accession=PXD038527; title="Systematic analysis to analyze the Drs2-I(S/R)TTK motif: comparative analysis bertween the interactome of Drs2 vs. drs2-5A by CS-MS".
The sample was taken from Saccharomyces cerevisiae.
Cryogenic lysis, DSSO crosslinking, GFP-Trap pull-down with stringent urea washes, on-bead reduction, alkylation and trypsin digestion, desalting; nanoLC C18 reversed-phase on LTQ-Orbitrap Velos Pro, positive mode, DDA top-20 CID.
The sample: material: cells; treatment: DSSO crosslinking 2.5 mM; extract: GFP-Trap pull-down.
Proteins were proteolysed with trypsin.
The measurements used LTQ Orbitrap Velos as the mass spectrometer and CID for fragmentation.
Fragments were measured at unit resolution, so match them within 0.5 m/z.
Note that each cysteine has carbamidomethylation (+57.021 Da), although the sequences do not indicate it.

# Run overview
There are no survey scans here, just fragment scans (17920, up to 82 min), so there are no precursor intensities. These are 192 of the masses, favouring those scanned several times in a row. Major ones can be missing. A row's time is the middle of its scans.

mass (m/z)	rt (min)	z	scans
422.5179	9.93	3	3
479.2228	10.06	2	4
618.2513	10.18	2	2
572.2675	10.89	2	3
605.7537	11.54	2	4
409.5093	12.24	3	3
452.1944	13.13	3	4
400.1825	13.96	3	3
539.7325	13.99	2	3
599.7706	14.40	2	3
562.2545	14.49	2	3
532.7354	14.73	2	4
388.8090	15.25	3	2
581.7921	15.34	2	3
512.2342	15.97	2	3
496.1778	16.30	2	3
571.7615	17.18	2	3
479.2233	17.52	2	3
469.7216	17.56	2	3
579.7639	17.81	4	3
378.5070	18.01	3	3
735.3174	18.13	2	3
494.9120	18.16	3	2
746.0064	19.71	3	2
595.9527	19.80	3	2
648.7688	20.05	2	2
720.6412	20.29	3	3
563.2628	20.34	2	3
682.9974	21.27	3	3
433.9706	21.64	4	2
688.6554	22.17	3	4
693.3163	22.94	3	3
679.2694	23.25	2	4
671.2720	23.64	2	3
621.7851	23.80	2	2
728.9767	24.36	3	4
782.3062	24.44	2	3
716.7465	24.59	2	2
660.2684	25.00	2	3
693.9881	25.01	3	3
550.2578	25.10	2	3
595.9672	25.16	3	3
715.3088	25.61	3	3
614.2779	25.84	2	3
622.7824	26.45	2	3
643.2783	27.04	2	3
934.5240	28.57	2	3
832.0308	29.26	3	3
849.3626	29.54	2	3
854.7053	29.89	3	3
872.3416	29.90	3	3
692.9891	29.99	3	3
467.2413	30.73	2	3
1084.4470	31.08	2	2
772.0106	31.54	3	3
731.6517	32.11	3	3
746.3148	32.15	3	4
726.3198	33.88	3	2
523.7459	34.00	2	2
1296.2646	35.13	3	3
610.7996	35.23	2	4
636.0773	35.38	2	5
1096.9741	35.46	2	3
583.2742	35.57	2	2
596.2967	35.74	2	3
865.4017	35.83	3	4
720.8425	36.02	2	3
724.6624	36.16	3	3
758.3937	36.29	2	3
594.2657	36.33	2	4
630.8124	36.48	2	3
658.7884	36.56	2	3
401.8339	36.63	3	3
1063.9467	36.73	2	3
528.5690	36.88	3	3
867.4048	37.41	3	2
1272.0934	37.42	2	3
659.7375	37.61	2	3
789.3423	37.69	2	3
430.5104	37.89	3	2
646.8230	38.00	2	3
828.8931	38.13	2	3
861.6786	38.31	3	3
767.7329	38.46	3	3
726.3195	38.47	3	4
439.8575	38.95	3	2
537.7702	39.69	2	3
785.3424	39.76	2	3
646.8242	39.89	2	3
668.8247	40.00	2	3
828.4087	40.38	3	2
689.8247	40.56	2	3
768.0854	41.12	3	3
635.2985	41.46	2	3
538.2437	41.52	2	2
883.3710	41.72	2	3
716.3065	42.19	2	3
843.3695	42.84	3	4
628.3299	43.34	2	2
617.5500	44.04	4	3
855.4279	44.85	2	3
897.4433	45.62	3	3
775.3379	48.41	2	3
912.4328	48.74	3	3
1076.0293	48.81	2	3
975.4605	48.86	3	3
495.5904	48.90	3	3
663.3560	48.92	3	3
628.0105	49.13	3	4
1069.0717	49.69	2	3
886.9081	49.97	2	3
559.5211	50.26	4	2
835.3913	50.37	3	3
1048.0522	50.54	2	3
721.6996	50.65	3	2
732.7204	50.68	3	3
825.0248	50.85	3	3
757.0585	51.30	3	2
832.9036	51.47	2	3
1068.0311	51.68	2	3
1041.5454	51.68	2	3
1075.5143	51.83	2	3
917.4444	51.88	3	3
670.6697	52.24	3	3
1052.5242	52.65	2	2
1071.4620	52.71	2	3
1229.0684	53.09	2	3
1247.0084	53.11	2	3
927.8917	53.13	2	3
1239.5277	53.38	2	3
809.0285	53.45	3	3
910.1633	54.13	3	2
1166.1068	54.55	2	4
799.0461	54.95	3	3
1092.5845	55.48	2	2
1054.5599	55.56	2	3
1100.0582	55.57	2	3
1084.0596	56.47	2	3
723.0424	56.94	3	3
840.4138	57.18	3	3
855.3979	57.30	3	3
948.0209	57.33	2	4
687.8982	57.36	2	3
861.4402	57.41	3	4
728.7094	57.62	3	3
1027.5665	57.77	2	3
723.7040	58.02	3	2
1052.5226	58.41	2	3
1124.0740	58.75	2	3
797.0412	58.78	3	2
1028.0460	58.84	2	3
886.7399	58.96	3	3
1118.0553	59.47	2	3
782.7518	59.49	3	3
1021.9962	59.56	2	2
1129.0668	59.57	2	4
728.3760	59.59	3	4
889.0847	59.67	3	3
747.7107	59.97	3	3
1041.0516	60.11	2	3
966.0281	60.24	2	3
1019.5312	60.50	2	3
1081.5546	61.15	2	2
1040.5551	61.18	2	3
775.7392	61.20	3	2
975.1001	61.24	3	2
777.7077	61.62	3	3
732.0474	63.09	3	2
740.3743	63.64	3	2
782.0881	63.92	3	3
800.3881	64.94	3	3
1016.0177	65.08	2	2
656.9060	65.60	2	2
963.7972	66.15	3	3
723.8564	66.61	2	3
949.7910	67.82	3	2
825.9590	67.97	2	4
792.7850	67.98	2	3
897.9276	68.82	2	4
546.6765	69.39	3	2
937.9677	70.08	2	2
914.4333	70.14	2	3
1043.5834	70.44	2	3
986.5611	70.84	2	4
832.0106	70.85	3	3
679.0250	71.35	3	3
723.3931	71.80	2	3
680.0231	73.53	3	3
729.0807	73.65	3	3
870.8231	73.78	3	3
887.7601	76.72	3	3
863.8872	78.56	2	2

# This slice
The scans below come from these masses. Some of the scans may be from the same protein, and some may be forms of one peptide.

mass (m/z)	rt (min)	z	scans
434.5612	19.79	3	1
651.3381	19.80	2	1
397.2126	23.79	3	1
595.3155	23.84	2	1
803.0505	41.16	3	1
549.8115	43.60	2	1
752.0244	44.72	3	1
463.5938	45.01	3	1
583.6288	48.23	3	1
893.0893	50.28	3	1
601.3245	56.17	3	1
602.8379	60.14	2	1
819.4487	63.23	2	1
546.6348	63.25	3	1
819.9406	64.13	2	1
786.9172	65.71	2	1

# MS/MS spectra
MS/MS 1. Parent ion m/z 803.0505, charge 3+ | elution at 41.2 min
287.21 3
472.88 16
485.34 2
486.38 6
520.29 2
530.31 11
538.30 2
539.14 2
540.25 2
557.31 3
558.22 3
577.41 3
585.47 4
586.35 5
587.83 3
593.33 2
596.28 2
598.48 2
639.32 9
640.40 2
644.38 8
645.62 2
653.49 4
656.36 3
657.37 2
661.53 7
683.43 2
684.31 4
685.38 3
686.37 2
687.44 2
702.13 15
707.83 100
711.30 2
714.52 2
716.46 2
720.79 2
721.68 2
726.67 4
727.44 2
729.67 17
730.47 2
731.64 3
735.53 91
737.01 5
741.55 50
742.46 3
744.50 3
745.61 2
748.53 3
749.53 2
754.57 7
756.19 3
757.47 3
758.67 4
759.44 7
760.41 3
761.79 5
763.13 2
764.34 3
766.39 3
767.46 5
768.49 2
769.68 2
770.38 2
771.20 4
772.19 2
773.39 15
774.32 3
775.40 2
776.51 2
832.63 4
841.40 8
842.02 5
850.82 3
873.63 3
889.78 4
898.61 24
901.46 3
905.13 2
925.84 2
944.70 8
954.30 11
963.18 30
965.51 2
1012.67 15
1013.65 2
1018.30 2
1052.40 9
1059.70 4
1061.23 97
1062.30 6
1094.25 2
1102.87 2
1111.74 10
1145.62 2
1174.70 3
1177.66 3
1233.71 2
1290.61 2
Suggested sequence: ANTPVENSSSVFDN[Deamidated]GKDSAPLTR
ID confidence: secure, 98%
Could also be: none found
Protein: Rho-GTPase-activating protein RGD3 (RGD3, P38870)
Identified fragments: 707.83 = y20^3+; 1061.23 = y20^2+; 735.53 = y21-H2O^3+; 741.55 = y21^3+; 963.18 = y18^2+; 898.61 = y17^2+; 472.88 = y9^2+; 1012.67 = y19^2+; 954.30 = y18-H2O^2+ or y18-NH3^2+; 530.31 = y10^2+; 1111.74 = y21^2+; 1052.40 = y20-H2O^2+ or y20-NH3^2+; 644.38 = y6; 944.70 = y9; 661.53 = y12^2+; 754.57 = y14^2+; 759.44 = y7; 486.38 = y4; 1059.70 = y10; 587.83 = y11^2+; 557.31 = y5; 760.41 = y7 isotope; 1174.70 = y11; 287.21 = b3; 1233.71 = b12

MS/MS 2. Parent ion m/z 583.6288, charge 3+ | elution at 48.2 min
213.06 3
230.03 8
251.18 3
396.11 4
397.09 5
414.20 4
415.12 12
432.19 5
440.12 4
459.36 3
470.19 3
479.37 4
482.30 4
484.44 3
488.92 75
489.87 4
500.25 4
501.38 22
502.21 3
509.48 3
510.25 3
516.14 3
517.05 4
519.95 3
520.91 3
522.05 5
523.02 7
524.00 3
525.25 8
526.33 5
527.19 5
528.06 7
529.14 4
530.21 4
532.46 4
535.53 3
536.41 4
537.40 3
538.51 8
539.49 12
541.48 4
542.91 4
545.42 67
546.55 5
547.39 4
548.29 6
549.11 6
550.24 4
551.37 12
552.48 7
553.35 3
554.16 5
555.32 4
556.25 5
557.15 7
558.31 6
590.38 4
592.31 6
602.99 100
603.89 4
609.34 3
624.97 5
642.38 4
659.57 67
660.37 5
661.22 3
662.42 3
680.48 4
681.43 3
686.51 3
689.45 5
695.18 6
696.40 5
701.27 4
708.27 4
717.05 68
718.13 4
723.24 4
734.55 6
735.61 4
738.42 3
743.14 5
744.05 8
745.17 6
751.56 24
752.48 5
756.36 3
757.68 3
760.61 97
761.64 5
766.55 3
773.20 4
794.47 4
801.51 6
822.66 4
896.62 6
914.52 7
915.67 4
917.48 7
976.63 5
Suggested sequence: DNSDIDIPLAHHFVR
ID confidence: secure, 99%
Could also be: none found
Protein: Rho-GTPase-activating protein RGD3 (RGD3, P38870)
Identified fragments: 602.99 = y10^2+; 760.61 = y13^2+; 488.92 = y8^2+; 717.05 = y12^2+; 545.42 = y9^2+ or y14^3+; 659.57 = y11^2+; 751.56 = y13-H2O^2+; 501.38 = y13-H2O^3+; 415.12 = b4-NH3; 539.49 = y14-H2O^3+; 230.03 = b2; 432.19 = b4

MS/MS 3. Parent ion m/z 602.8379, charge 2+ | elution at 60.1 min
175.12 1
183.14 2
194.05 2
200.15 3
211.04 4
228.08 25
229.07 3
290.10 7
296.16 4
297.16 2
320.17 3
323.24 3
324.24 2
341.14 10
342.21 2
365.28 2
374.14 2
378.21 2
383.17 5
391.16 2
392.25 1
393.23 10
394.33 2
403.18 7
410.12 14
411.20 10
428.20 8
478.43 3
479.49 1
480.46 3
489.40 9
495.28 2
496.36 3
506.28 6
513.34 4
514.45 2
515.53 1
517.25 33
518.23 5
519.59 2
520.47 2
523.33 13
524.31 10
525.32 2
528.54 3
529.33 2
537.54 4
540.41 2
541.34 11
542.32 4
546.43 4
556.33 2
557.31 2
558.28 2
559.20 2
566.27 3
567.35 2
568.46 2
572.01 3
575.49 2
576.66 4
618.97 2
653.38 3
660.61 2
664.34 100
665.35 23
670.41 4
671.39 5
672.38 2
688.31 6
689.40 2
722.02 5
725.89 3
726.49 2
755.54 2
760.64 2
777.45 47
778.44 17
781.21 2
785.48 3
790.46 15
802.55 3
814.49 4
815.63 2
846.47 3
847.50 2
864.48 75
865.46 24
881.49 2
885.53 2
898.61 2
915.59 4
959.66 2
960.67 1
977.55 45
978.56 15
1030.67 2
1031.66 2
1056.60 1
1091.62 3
Suggested sequence: LNLSLFNIDR
ID confidence: secure, 99%
Could also be: none found
Protein: Rho-GTPase-activating protein RGD3 (RGD3, P38870)
Identified fragments: 664.34 = y5; 864.48 = y7; 777.45 = y6; 977.55 = y8; 517.25 = y4; 228.08 = b2; 865.46 = y7 isotope; 665.35 = y5 isotope; 778.44 = y6 isotope; 978.56 = y8 isotope; 410.12 = b4-H2O; 523.33 = b5-H2O; 541.34 = b5; 341.14 = b3; 489.40 = y8^2+; 428.20 = b4; 403.18 = y3; 290.10 = y2; 688.31 = b6; 671.39 = b6-NH3; 518.23 = y4 isotope; 915.59 = b8; 513.34 = a5; 211.04 = b2-NH3; 542.32 = b5 isotope; 670.41 = b6-H2O; 200.15 = a2; 1091.62 = y9; 846.47 = y7-H2O; 323.24 = b3-H2O; 785.48 = b7-NH3; 802.55 = b7; 672.38 = b6-NH3 isotope; 1030.67 = b9; 689.40 = b6 isotope

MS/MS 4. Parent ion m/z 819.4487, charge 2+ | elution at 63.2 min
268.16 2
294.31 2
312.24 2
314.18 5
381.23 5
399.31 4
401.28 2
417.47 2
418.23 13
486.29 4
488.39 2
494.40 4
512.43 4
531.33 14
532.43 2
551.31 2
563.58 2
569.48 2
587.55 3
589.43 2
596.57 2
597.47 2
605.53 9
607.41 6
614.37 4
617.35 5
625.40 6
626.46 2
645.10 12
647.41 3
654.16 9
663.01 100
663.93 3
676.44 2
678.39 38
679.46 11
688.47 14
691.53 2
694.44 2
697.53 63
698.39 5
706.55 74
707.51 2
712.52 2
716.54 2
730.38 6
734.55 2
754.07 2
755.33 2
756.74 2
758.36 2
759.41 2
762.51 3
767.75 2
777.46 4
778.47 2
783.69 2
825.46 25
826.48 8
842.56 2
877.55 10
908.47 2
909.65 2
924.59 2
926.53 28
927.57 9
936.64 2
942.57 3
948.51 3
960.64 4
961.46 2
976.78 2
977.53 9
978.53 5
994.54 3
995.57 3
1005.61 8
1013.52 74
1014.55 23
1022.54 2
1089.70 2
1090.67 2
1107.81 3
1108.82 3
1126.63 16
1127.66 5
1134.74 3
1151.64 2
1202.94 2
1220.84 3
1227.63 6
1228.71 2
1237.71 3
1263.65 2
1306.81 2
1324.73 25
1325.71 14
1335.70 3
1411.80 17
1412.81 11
Suggested sequence: ILSPTLSTFFINER
ID confidence: secure, 99%
Could also be: none found
Protein: Rho-GTPase-activating protein RGD3 (RGD3, P38870)
Identified fragments: 663.01 = y11^2+; 1013.52 = y8; 706.55 = y12^2+; 697.53 = y12-H2O^2+; 678.39 = y5; 926.53 = y7; 825.46 = y6; 1324.73 = y11; 1014.55 = y8 isotope; 1411.80 = y12; 1126.63 = y9; 531.33 = y4; 1325.71 = y11 isotope; 418.23 = y3; 679.46 = y5 isotope; 1412.81 = y12 isotope; 654.16 = y11-H2O^2+; 605.53 = y10-H2O^2+; 927.57 = y7 isotope; 826.48 = y6 isotope; 625.40 = b6; 1227.63 = y10; 607.41 = b6-H2O; 1127.66 = y9 isotope; 314.18 = b3; 960.64 = b9; 494.40 = b5-H2O; 512.43 = b5; 614.37 = y10^2+; 942.57 = b9-H2O; 995.57 = y8-H2O; 1220.84 = b11; 1228.71 = y10 isotope; 626.46 = b6 isotope; 694.44 = b7-H2O; 712.52 = b7; 532.43 = y4 isotope; 961.46 = b9 isotope

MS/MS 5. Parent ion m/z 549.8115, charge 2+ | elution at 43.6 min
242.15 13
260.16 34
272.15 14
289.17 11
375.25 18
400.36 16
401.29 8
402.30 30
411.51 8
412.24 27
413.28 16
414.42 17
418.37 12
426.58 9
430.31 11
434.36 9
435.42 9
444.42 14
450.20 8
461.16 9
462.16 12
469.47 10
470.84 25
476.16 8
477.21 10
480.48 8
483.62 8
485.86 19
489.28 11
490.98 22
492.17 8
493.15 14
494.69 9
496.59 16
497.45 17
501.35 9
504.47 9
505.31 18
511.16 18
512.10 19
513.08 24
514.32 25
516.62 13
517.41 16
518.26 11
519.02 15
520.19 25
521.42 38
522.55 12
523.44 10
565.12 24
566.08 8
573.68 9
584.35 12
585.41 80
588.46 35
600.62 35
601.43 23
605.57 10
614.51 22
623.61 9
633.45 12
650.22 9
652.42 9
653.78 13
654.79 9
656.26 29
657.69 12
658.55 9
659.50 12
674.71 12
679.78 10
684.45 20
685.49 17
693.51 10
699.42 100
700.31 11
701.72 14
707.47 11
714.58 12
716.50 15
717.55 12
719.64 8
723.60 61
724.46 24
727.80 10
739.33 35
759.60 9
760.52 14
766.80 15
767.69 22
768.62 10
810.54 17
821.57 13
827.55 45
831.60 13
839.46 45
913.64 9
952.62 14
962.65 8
Suggested sequence: TGLQNPIDIK
ID confidence: secure, 99%
Could also be: none found
Protein: Rho-GTPase-activating protein RGD3 (RGD3, P38870)
Identified fragments: 699.42 = y6; 585.41 = y5; 827.55 = y7; 839.46 = b8; 260.16 = y2; 514.32 = b5; 375.25 = y3; 400.36 = b4; 272.15 = b3; 952.62 = b9; 700.31 = y6 isotope

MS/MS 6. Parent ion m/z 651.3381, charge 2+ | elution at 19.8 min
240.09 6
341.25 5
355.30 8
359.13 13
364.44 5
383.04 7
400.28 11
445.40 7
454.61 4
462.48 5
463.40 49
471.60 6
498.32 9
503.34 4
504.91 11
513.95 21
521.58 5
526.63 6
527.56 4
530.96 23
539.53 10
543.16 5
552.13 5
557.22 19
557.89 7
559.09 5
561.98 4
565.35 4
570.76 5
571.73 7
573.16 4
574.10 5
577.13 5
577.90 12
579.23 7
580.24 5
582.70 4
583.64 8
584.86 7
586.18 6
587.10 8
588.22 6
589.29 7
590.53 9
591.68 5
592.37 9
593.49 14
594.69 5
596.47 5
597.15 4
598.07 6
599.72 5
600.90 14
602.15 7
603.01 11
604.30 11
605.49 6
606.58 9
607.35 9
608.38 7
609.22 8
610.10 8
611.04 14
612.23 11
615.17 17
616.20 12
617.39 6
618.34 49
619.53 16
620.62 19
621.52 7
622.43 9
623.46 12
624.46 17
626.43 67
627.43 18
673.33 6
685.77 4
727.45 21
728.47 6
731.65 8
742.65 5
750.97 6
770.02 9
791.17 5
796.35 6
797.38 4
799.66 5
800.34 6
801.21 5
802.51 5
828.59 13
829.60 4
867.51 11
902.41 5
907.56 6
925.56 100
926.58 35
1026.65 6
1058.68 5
Suggested sequence: TSSTPTTPERPK
ID confidence: secure, 99%
Could also be: none found
Protein: Rho-GTPase-activating protein RGD3 (RGD3, P38870)
Identified fragments: 925.56 = y8; 626.43 = y5; 463.40 = y8^2+; 926.58 = y8 isotope; 513.95 = y9^2+; 727.45 = y6; 557.22 = b6-H2O or y10^2+; 627.43 = y5 isotope; 600.90 = y11^2+; 359.13 = b4-H2O; 828.59 = y7; 400.28 = y3; 907.56 = y8-H2O; 728.47 = y6 isotope; 1026.65 = y9; 1058.68 = b10; 902.41 = b9; 829.60 = y7 isotope

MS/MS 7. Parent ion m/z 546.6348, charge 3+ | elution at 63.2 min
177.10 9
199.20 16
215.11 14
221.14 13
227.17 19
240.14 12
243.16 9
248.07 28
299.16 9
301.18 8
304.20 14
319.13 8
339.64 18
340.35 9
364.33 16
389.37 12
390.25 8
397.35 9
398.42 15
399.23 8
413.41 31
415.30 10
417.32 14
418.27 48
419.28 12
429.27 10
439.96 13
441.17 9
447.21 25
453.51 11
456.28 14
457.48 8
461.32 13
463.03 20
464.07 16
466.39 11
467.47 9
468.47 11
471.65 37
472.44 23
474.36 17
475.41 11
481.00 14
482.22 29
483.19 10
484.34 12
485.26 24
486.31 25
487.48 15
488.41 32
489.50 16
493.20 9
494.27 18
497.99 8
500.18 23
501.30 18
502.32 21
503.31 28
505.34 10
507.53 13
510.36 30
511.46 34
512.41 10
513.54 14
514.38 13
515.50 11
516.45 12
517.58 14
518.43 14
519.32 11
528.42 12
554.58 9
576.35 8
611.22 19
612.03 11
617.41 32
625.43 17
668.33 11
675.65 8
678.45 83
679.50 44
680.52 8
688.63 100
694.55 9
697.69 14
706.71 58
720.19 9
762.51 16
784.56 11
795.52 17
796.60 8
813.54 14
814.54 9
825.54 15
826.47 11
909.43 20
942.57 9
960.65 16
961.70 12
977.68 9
Same neutral mass as scan 4, at another charge and at about the same time. The peaks in common include that scan's b6, b9, y3, y5, y6 and y12^2+.
Suggested sequence: ILSPTLSTFFINER
ID confidence: secure, 99%
Could also be: none found
Protein: Rho-GTPase-activating protein RGD3 (RGD3, P38870)
Identified fragments: 678.45 = y5; 706.71 = y12^2+; 418.27 = y3; 679.50 = y5 isotope; 413.41 = y6^2+; 227.17 = b2; 625.43 = b6; 960.65 = b9; 199.20 = a2; 825.54 = y6; 304.20 = y2; 481.00 = b9^2+; 813.54 = b8; 507.53 = y8^2+; 419.28 = y3 isotope; 961.70 = b9 isotope; 814.54 = b8 isotope; 554.58 = b10^2+

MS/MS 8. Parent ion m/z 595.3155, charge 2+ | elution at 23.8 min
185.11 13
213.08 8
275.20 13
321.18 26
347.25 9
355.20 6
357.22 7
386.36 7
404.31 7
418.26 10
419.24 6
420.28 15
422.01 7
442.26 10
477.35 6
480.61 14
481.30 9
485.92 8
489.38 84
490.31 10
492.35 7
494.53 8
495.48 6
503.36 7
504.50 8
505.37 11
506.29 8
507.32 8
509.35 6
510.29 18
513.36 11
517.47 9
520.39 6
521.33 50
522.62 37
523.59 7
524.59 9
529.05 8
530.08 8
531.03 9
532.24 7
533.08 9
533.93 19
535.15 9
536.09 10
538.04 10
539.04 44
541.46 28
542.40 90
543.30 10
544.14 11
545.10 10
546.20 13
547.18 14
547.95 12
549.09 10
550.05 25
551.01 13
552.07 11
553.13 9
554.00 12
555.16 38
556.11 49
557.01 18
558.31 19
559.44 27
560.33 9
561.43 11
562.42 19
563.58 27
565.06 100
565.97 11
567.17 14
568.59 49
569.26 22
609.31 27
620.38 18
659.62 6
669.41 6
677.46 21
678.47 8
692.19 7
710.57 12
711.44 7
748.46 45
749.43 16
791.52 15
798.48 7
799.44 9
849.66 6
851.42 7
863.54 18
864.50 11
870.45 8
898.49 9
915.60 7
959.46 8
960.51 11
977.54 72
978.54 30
Suggested sequence: LVNDACIEKK
ID confidence: secure, 99%
Could also be: none found
Protein: Clathrin heavy chain (CHC1, P22137)
Identified fragments: 489.38 = y8^2+; 977.54 = y8; 748.46 = y6; 539.04 = y9^2+; 522.62 = b9^2+; 978.54 = y8 isotope; 677.46 = y5; 863.54 = y7; 749.43 = y6 isotope; 185.11 = a2; 275.20 = y2; 513.36 = b5; 864.50 = y7 isotope; 442.26 = b4; 517.47 = y4; 898.49 = b8-NH3; 678.47 = y5 isotope; 213.08 = b2; 404.31 = y3; 915.60 = b8; 386.36 = y3-H2O

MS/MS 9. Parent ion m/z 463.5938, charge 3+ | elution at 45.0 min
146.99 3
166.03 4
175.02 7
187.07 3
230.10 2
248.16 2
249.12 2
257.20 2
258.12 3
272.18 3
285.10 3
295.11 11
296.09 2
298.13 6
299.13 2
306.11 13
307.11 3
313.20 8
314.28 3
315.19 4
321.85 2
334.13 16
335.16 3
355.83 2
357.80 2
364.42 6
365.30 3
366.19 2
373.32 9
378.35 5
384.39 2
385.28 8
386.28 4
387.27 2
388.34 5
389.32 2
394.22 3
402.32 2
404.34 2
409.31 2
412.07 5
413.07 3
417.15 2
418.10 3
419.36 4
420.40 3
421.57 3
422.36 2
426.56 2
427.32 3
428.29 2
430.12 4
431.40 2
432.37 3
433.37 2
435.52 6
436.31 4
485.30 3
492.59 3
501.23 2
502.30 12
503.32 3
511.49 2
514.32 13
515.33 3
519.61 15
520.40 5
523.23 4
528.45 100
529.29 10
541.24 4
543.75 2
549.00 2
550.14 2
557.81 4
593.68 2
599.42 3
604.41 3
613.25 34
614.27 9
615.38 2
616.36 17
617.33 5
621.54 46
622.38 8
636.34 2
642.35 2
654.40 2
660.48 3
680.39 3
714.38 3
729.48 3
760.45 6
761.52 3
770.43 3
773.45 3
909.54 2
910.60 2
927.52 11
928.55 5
Suggested sequence: FWKPTLNNLQK
ID confidence: secure, 99%
Could also be: none found
Protein: Rho-GTPase-activating protein RGD3 (RGD3, P38870)
Identified fragments: 528.45 = y9^2+; 621.54 = y10^2+; 616.36 = y5; 334.13 = b2; 519.61 = y9-H2O^2+ or y9-NH3^2+; 306.11 = a2; 502.30 = y4; 927.52 = y8; 928.55 = y8 isotope; 617.33 = y5 isotope; 388.34 = y3; 660.48 = b5; 773.45 = b6; 503.32 = y4 isotope; 729.48 = y6

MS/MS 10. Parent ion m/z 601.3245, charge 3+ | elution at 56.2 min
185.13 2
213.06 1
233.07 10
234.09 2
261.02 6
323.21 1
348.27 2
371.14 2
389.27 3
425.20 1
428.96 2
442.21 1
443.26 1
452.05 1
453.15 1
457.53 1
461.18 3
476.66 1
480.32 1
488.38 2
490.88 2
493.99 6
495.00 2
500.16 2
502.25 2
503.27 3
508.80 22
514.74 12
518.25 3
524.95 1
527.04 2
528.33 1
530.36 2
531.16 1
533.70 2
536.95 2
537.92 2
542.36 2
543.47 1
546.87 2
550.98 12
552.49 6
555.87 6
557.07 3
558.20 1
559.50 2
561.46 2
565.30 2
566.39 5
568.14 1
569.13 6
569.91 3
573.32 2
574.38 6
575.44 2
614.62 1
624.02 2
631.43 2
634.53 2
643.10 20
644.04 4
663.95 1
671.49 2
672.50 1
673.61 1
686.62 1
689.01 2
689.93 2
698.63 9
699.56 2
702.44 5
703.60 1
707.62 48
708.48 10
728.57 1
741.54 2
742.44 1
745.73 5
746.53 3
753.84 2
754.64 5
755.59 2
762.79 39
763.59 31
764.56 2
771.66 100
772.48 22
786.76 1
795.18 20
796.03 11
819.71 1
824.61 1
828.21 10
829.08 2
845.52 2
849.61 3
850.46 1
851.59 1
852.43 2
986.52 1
Suggested sequence: FLQELANHFQLINSK
ID confidence: secure, 99%
Could also be: none found
Protein: Rho-GTPase-activating protein RGD3 (RGD3, P38870)
Identified fragments: 771.66 = y13^2+; 707.62 = y12^2+; 508.80 = y13-H2O^3+; 643.10 = y11^2+; 550.98 = y9^2+ or b9^2+; 514.74 = y13^3+; 828.21 = y14^2+; 233.07 = a2; 698.63 = y12-H2O^2+; 261.02 = b2; 493.99 = y8^2+; 574.38 = y5; 518.25 = b4; 389.27 = b3; 849.61 = y7; 461.18 = y4; 631.43 = b5; 671.49 = b11^2+; 575.44 = y5 isotope; 850.46 = y7 isotope

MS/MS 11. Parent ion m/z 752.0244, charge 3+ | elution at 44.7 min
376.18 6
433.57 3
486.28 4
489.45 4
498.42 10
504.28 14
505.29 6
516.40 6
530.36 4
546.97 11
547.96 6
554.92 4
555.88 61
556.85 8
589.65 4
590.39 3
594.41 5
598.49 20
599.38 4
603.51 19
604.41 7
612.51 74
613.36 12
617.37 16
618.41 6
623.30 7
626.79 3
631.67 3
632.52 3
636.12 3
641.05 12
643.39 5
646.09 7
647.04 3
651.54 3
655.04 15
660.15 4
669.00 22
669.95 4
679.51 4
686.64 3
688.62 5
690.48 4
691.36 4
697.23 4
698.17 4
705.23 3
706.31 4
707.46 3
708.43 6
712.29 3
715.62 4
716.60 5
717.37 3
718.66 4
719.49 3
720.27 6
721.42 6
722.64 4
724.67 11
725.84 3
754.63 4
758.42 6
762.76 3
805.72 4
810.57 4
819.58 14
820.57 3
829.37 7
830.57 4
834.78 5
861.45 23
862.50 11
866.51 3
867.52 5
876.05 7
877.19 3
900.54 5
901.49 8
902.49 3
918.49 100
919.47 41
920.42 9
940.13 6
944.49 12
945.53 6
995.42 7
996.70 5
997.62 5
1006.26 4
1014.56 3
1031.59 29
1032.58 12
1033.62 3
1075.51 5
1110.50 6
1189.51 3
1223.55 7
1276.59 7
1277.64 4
Suggested sequence: [Acetyl]-SVKEHNEEDIIGDELQNSR
ID confidence: secure, 98%
Could also be: none found
Protein: Rho-GTPase-activating protein RGD3 (RGD3, P38870)
Identified fragments: 918.49 = y8; 612.51 = b10^2+; 555.88 = b9^2+; 919.47 = y8 isotope; 1031.59 = y9; 861.45 = y7; 669.00 = b11^2+; 603.51 = b10-H2O^2+; 617.37 = y5; 504.28 = y4; 819.58 = b14^2+; 1032.58 = y9 isotope; 546.97 = b9-H2O^2+ or b14^3+; 862.50 = y7 isotope; 498.42 = b8^2+; 1223.55 = b10; 995.42 = b8; 623.30 = b5; 505.29 = y4 isotope; 618.41 = y5 isotope; 376.18 = y3; 1110.50 = b9; 866.51 = b7

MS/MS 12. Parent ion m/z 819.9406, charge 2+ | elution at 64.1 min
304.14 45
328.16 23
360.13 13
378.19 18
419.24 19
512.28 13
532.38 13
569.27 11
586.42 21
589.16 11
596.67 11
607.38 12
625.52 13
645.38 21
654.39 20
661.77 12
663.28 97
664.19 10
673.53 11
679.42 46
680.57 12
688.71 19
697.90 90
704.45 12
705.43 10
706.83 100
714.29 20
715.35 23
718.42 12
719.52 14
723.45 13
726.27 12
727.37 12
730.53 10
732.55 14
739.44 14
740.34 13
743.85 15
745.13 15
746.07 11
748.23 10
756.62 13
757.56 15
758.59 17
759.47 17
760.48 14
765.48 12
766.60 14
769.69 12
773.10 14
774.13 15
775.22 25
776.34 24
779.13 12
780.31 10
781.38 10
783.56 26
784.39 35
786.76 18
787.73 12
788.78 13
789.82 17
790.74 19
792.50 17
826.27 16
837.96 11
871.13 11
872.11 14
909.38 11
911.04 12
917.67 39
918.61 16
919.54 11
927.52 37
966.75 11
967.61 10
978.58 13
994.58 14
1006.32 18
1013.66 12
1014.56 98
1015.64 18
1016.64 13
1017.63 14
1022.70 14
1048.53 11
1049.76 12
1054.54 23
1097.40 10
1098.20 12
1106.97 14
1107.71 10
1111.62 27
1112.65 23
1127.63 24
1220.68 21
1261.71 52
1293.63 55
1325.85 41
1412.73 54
Against scan 4, this peptide measures about 0.98 Da heavier. Shared peaks include scan 4's b5, b6, b11, y11^2+ and y12^2+.
Suggested sequence: ILSPTLSTFFIN[Deamidated]ER
ID confidence: secure, 98%
Could also be: none found
Protein: Rho-GTPase-activating protein RGD3 (RGD3, P38870)
Identified fragments: 706.83 = y12^2+; 1014.56 = y8; 663.28 = y11^2+; 1412.73 = y12; 679.42 = y5; 304.14 = y2; 1325.85 = y11; 927.52 = y7; 1127.63 = y9; 1220.68 = b11; 419.24 = y3; 1015.64 = y8 isotope; 625.52 = b6; 512.28 = b5; 532.38 = y4; 607.38 = b6-H2O; 680.57 = y5 isotope; 1107.71 = b10

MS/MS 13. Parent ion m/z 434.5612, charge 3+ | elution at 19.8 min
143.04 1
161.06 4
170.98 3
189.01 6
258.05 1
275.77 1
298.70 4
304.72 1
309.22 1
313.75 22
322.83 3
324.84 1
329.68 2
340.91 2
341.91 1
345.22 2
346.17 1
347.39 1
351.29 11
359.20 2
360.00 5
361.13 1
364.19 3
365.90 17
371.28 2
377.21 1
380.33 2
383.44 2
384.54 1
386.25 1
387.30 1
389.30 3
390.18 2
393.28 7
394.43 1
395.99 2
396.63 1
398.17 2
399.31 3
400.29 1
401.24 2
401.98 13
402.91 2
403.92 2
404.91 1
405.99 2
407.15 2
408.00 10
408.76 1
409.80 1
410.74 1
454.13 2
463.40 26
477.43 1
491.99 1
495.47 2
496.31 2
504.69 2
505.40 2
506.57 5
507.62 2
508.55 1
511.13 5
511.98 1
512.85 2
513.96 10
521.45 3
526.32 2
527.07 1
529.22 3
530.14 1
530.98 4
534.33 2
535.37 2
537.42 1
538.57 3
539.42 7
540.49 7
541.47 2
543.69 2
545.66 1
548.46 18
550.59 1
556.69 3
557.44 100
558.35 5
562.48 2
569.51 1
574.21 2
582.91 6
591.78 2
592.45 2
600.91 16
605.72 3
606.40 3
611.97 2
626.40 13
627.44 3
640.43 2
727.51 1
Same neutral mass as scan 6, in a different charge state and at about the same time. The peaks in common include that scan's y5, y8^2+, y9^2+ and y11^2+.
Suggested sequence: TSSTPTTPERPK
ID confidence: secure, 99%
Could also be: none found
Protein: Rho-GTPase-activating protein RGD3 (RGD3, P38870)
Identified fragments: 557.44 = y10^2+; 463.40 = y8^2+; 313.75 = y5^2+; 548.46 = y10-H2O^2+; 600.91 = y11^2+; 626.40 = y5; 513.96 = y9^2+; 189.01 = b2; 161.06 = a2; 627.44 = y5 isotope; 529.22 = y4; 359.20 = b4-H2O

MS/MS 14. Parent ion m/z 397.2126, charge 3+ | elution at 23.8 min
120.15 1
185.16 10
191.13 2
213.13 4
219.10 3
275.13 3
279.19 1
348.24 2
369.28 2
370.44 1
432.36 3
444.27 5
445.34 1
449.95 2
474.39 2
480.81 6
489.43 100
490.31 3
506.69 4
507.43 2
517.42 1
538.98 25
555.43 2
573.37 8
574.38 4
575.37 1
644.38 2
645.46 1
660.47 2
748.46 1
The same neutral mass as scan 8, in a different charge state and at about the same time. Shared peaks include that scan's b2, y2, y8^2+ and y9^2+.
Suggested sequence: LVNDACIEKK
ID confidence: secure, 99%
Could also be: none found
Protein: Clathrin heavy chain (CHC1, P22137)
Identified fragments: 489.43 = y8^2+; 538.98 = y9^2+; 185.16 = a2; 213.13 = b2; 432.36 = y7^2+; 275.13 = y2

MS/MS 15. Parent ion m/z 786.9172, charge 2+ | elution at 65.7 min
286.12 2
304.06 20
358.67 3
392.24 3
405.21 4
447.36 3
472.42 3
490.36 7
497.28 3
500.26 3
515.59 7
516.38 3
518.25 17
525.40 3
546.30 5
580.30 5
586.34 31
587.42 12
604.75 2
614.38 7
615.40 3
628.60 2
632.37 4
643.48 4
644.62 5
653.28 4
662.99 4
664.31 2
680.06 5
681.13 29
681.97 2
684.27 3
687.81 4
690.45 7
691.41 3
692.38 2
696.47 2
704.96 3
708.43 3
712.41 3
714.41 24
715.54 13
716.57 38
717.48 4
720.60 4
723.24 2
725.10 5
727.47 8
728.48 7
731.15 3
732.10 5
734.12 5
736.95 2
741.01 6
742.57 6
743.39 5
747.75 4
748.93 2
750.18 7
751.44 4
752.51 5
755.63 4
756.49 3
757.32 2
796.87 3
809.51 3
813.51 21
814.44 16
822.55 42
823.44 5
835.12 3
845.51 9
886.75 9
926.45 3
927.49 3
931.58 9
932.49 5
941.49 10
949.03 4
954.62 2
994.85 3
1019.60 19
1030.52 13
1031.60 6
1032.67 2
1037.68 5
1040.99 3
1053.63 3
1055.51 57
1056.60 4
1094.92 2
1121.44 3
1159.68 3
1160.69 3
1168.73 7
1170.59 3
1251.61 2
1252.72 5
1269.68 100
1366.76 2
Suggested sequence: SGLFLPINVNDVPST
ID confidence: secure, 99%
Could also be: none found
Protein: Rho-GTPase-activating protein RGD3 (RGD3, P38870)
Identified fragments: 1269.68 = b12; 1055.51 = y10; 714.41 = y7-NH3; 304.06 = y3; 518.25 = y5 or b5; 715.54 = y7-NH3 isotope; 941.49 = b9; 845.51 = y8; 490.36 = a5; 1252.72 = b12-NH3; 632.37 = y6; 1056.60 = y10 isotope; 405.21 = b4; 1170.59 = b11; 1251.61 = b12-H2O; 1366.76 = b13; 286.12 = y3-H2O

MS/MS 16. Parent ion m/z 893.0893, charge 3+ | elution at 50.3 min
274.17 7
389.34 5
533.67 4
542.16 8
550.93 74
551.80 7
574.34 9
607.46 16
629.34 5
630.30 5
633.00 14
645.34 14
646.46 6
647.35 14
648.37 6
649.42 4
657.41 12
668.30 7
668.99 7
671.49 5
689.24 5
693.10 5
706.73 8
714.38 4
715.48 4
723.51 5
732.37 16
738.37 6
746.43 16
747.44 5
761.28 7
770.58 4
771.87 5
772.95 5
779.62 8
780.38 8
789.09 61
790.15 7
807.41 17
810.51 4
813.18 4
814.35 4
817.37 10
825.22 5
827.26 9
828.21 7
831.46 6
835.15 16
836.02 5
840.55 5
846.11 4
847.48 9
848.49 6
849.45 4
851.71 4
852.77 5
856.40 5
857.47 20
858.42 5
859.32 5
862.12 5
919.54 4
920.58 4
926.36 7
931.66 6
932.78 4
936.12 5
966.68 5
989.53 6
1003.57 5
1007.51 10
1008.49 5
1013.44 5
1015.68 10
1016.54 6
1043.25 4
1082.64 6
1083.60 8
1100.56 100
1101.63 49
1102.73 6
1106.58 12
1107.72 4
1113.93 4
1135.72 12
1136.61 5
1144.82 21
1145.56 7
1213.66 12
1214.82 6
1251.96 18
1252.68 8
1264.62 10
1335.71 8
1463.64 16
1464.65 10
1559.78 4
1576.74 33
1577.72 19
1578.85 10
Suggested sequence: FTDSPVCSLQEAQLPQETANADVR isolated at M+1
ID confidence: secure, 99%
Could also be: none found
Protein: Rho-GTPase-activating protein RGD3 (RGD3, P38870)
Identified fragments: 1100.56 = y10; 550.93 = y10^2+; 789.09 = b14^2+; 1101.63 = y10 isotope; 1576.74 = b14; 1144.82 = b21^2+; 857.47 = y8-H2O; 1577.72 = b14 isotope; 1251.96 = b23^2+; 807.41 = b7; 746.43 = y7; 1463.64 = b13; 607.46 = y11^2+; 732.37 = b13^2+; 645.34 = y6; 633.00 = b11^2+; 647.35 = b6; 1135.72 = b21-H2O^2+ or b10; 1213.66 = y11; 1264.62 = b11; 1015.68 = y18^2+; 1464.65 = b13 isotope; 1007.51 = b9; 574.34 = y5; 706.73 = y13^2+; 1083.60 = y10-NH3; 1335.71 = b12; 274.17 = y2; 668.30 = b12^2+; 646.46 = y6 isotope; 648.37 = b6 isotope; 1082.64 = y10-H2O; 989.53 = b9-H2O; 389.34 = y3; 747.44 = y7 isotope; 671.49 = y12^2+; 629.34 = b6-H2O; 1003.57 = y9; 1008.49 = b9 isotope; 1559.78 = b14-NH3

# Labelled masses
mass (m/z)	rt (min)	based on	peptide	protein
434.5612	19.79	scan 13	TSSTPTTPERPK	RGD3
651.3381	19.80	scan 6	TSSTPTTPERPK	RGD3
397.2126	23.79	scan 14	LVNDACIEKK	CHC1
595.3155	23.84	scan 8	LVNDACIEKK	CHC1
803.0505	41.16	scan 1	ANTPVENSSSVFDN[Deamidated]GKDSAPLTR	RGD3
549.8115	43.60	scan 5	TGLQNPIDIK	RGD3
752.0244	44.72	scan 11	[Acetyl]-SVKEHNEEDIIGDELQNSR	RGD3
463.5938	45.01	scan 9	FWKPTLNNLQK	RGD3
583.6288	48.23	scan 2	DNSDIDIPLAHHFVR	RGD3
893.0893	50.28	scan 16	FTDSPVCSLQEAQLPQETANADVR isolated at M+1	RGD3
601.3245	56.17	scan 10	FLQELANHFQLINSK	RGD3
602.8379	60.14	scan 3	LNLSLFNIDR	RGD3
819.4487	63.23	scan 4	ILSPTLSTFFINER	RGD3
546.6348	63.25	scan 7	ILSPTLSTFFINER	RGD3
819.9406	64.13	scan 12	ILSPTLSTFFIN[Deamidated]ER	RGD3
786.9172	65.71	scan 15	SGLFLPINVNDVPST	RGD3

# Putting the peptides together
- Scans 1, 2, 3, 4, 5, 6, 7, 9, 10, 11, 12, 13, 15 and 16: 11 peptides of Rho-GTPase-activating protein RGD3 (RGD3, P38870). These scans cover residues 2-20, 74-84, 171-193, 260-269, 440-463, 632-646, 660-674, 676-699, 757-768 and 771-785 of its 785 residues.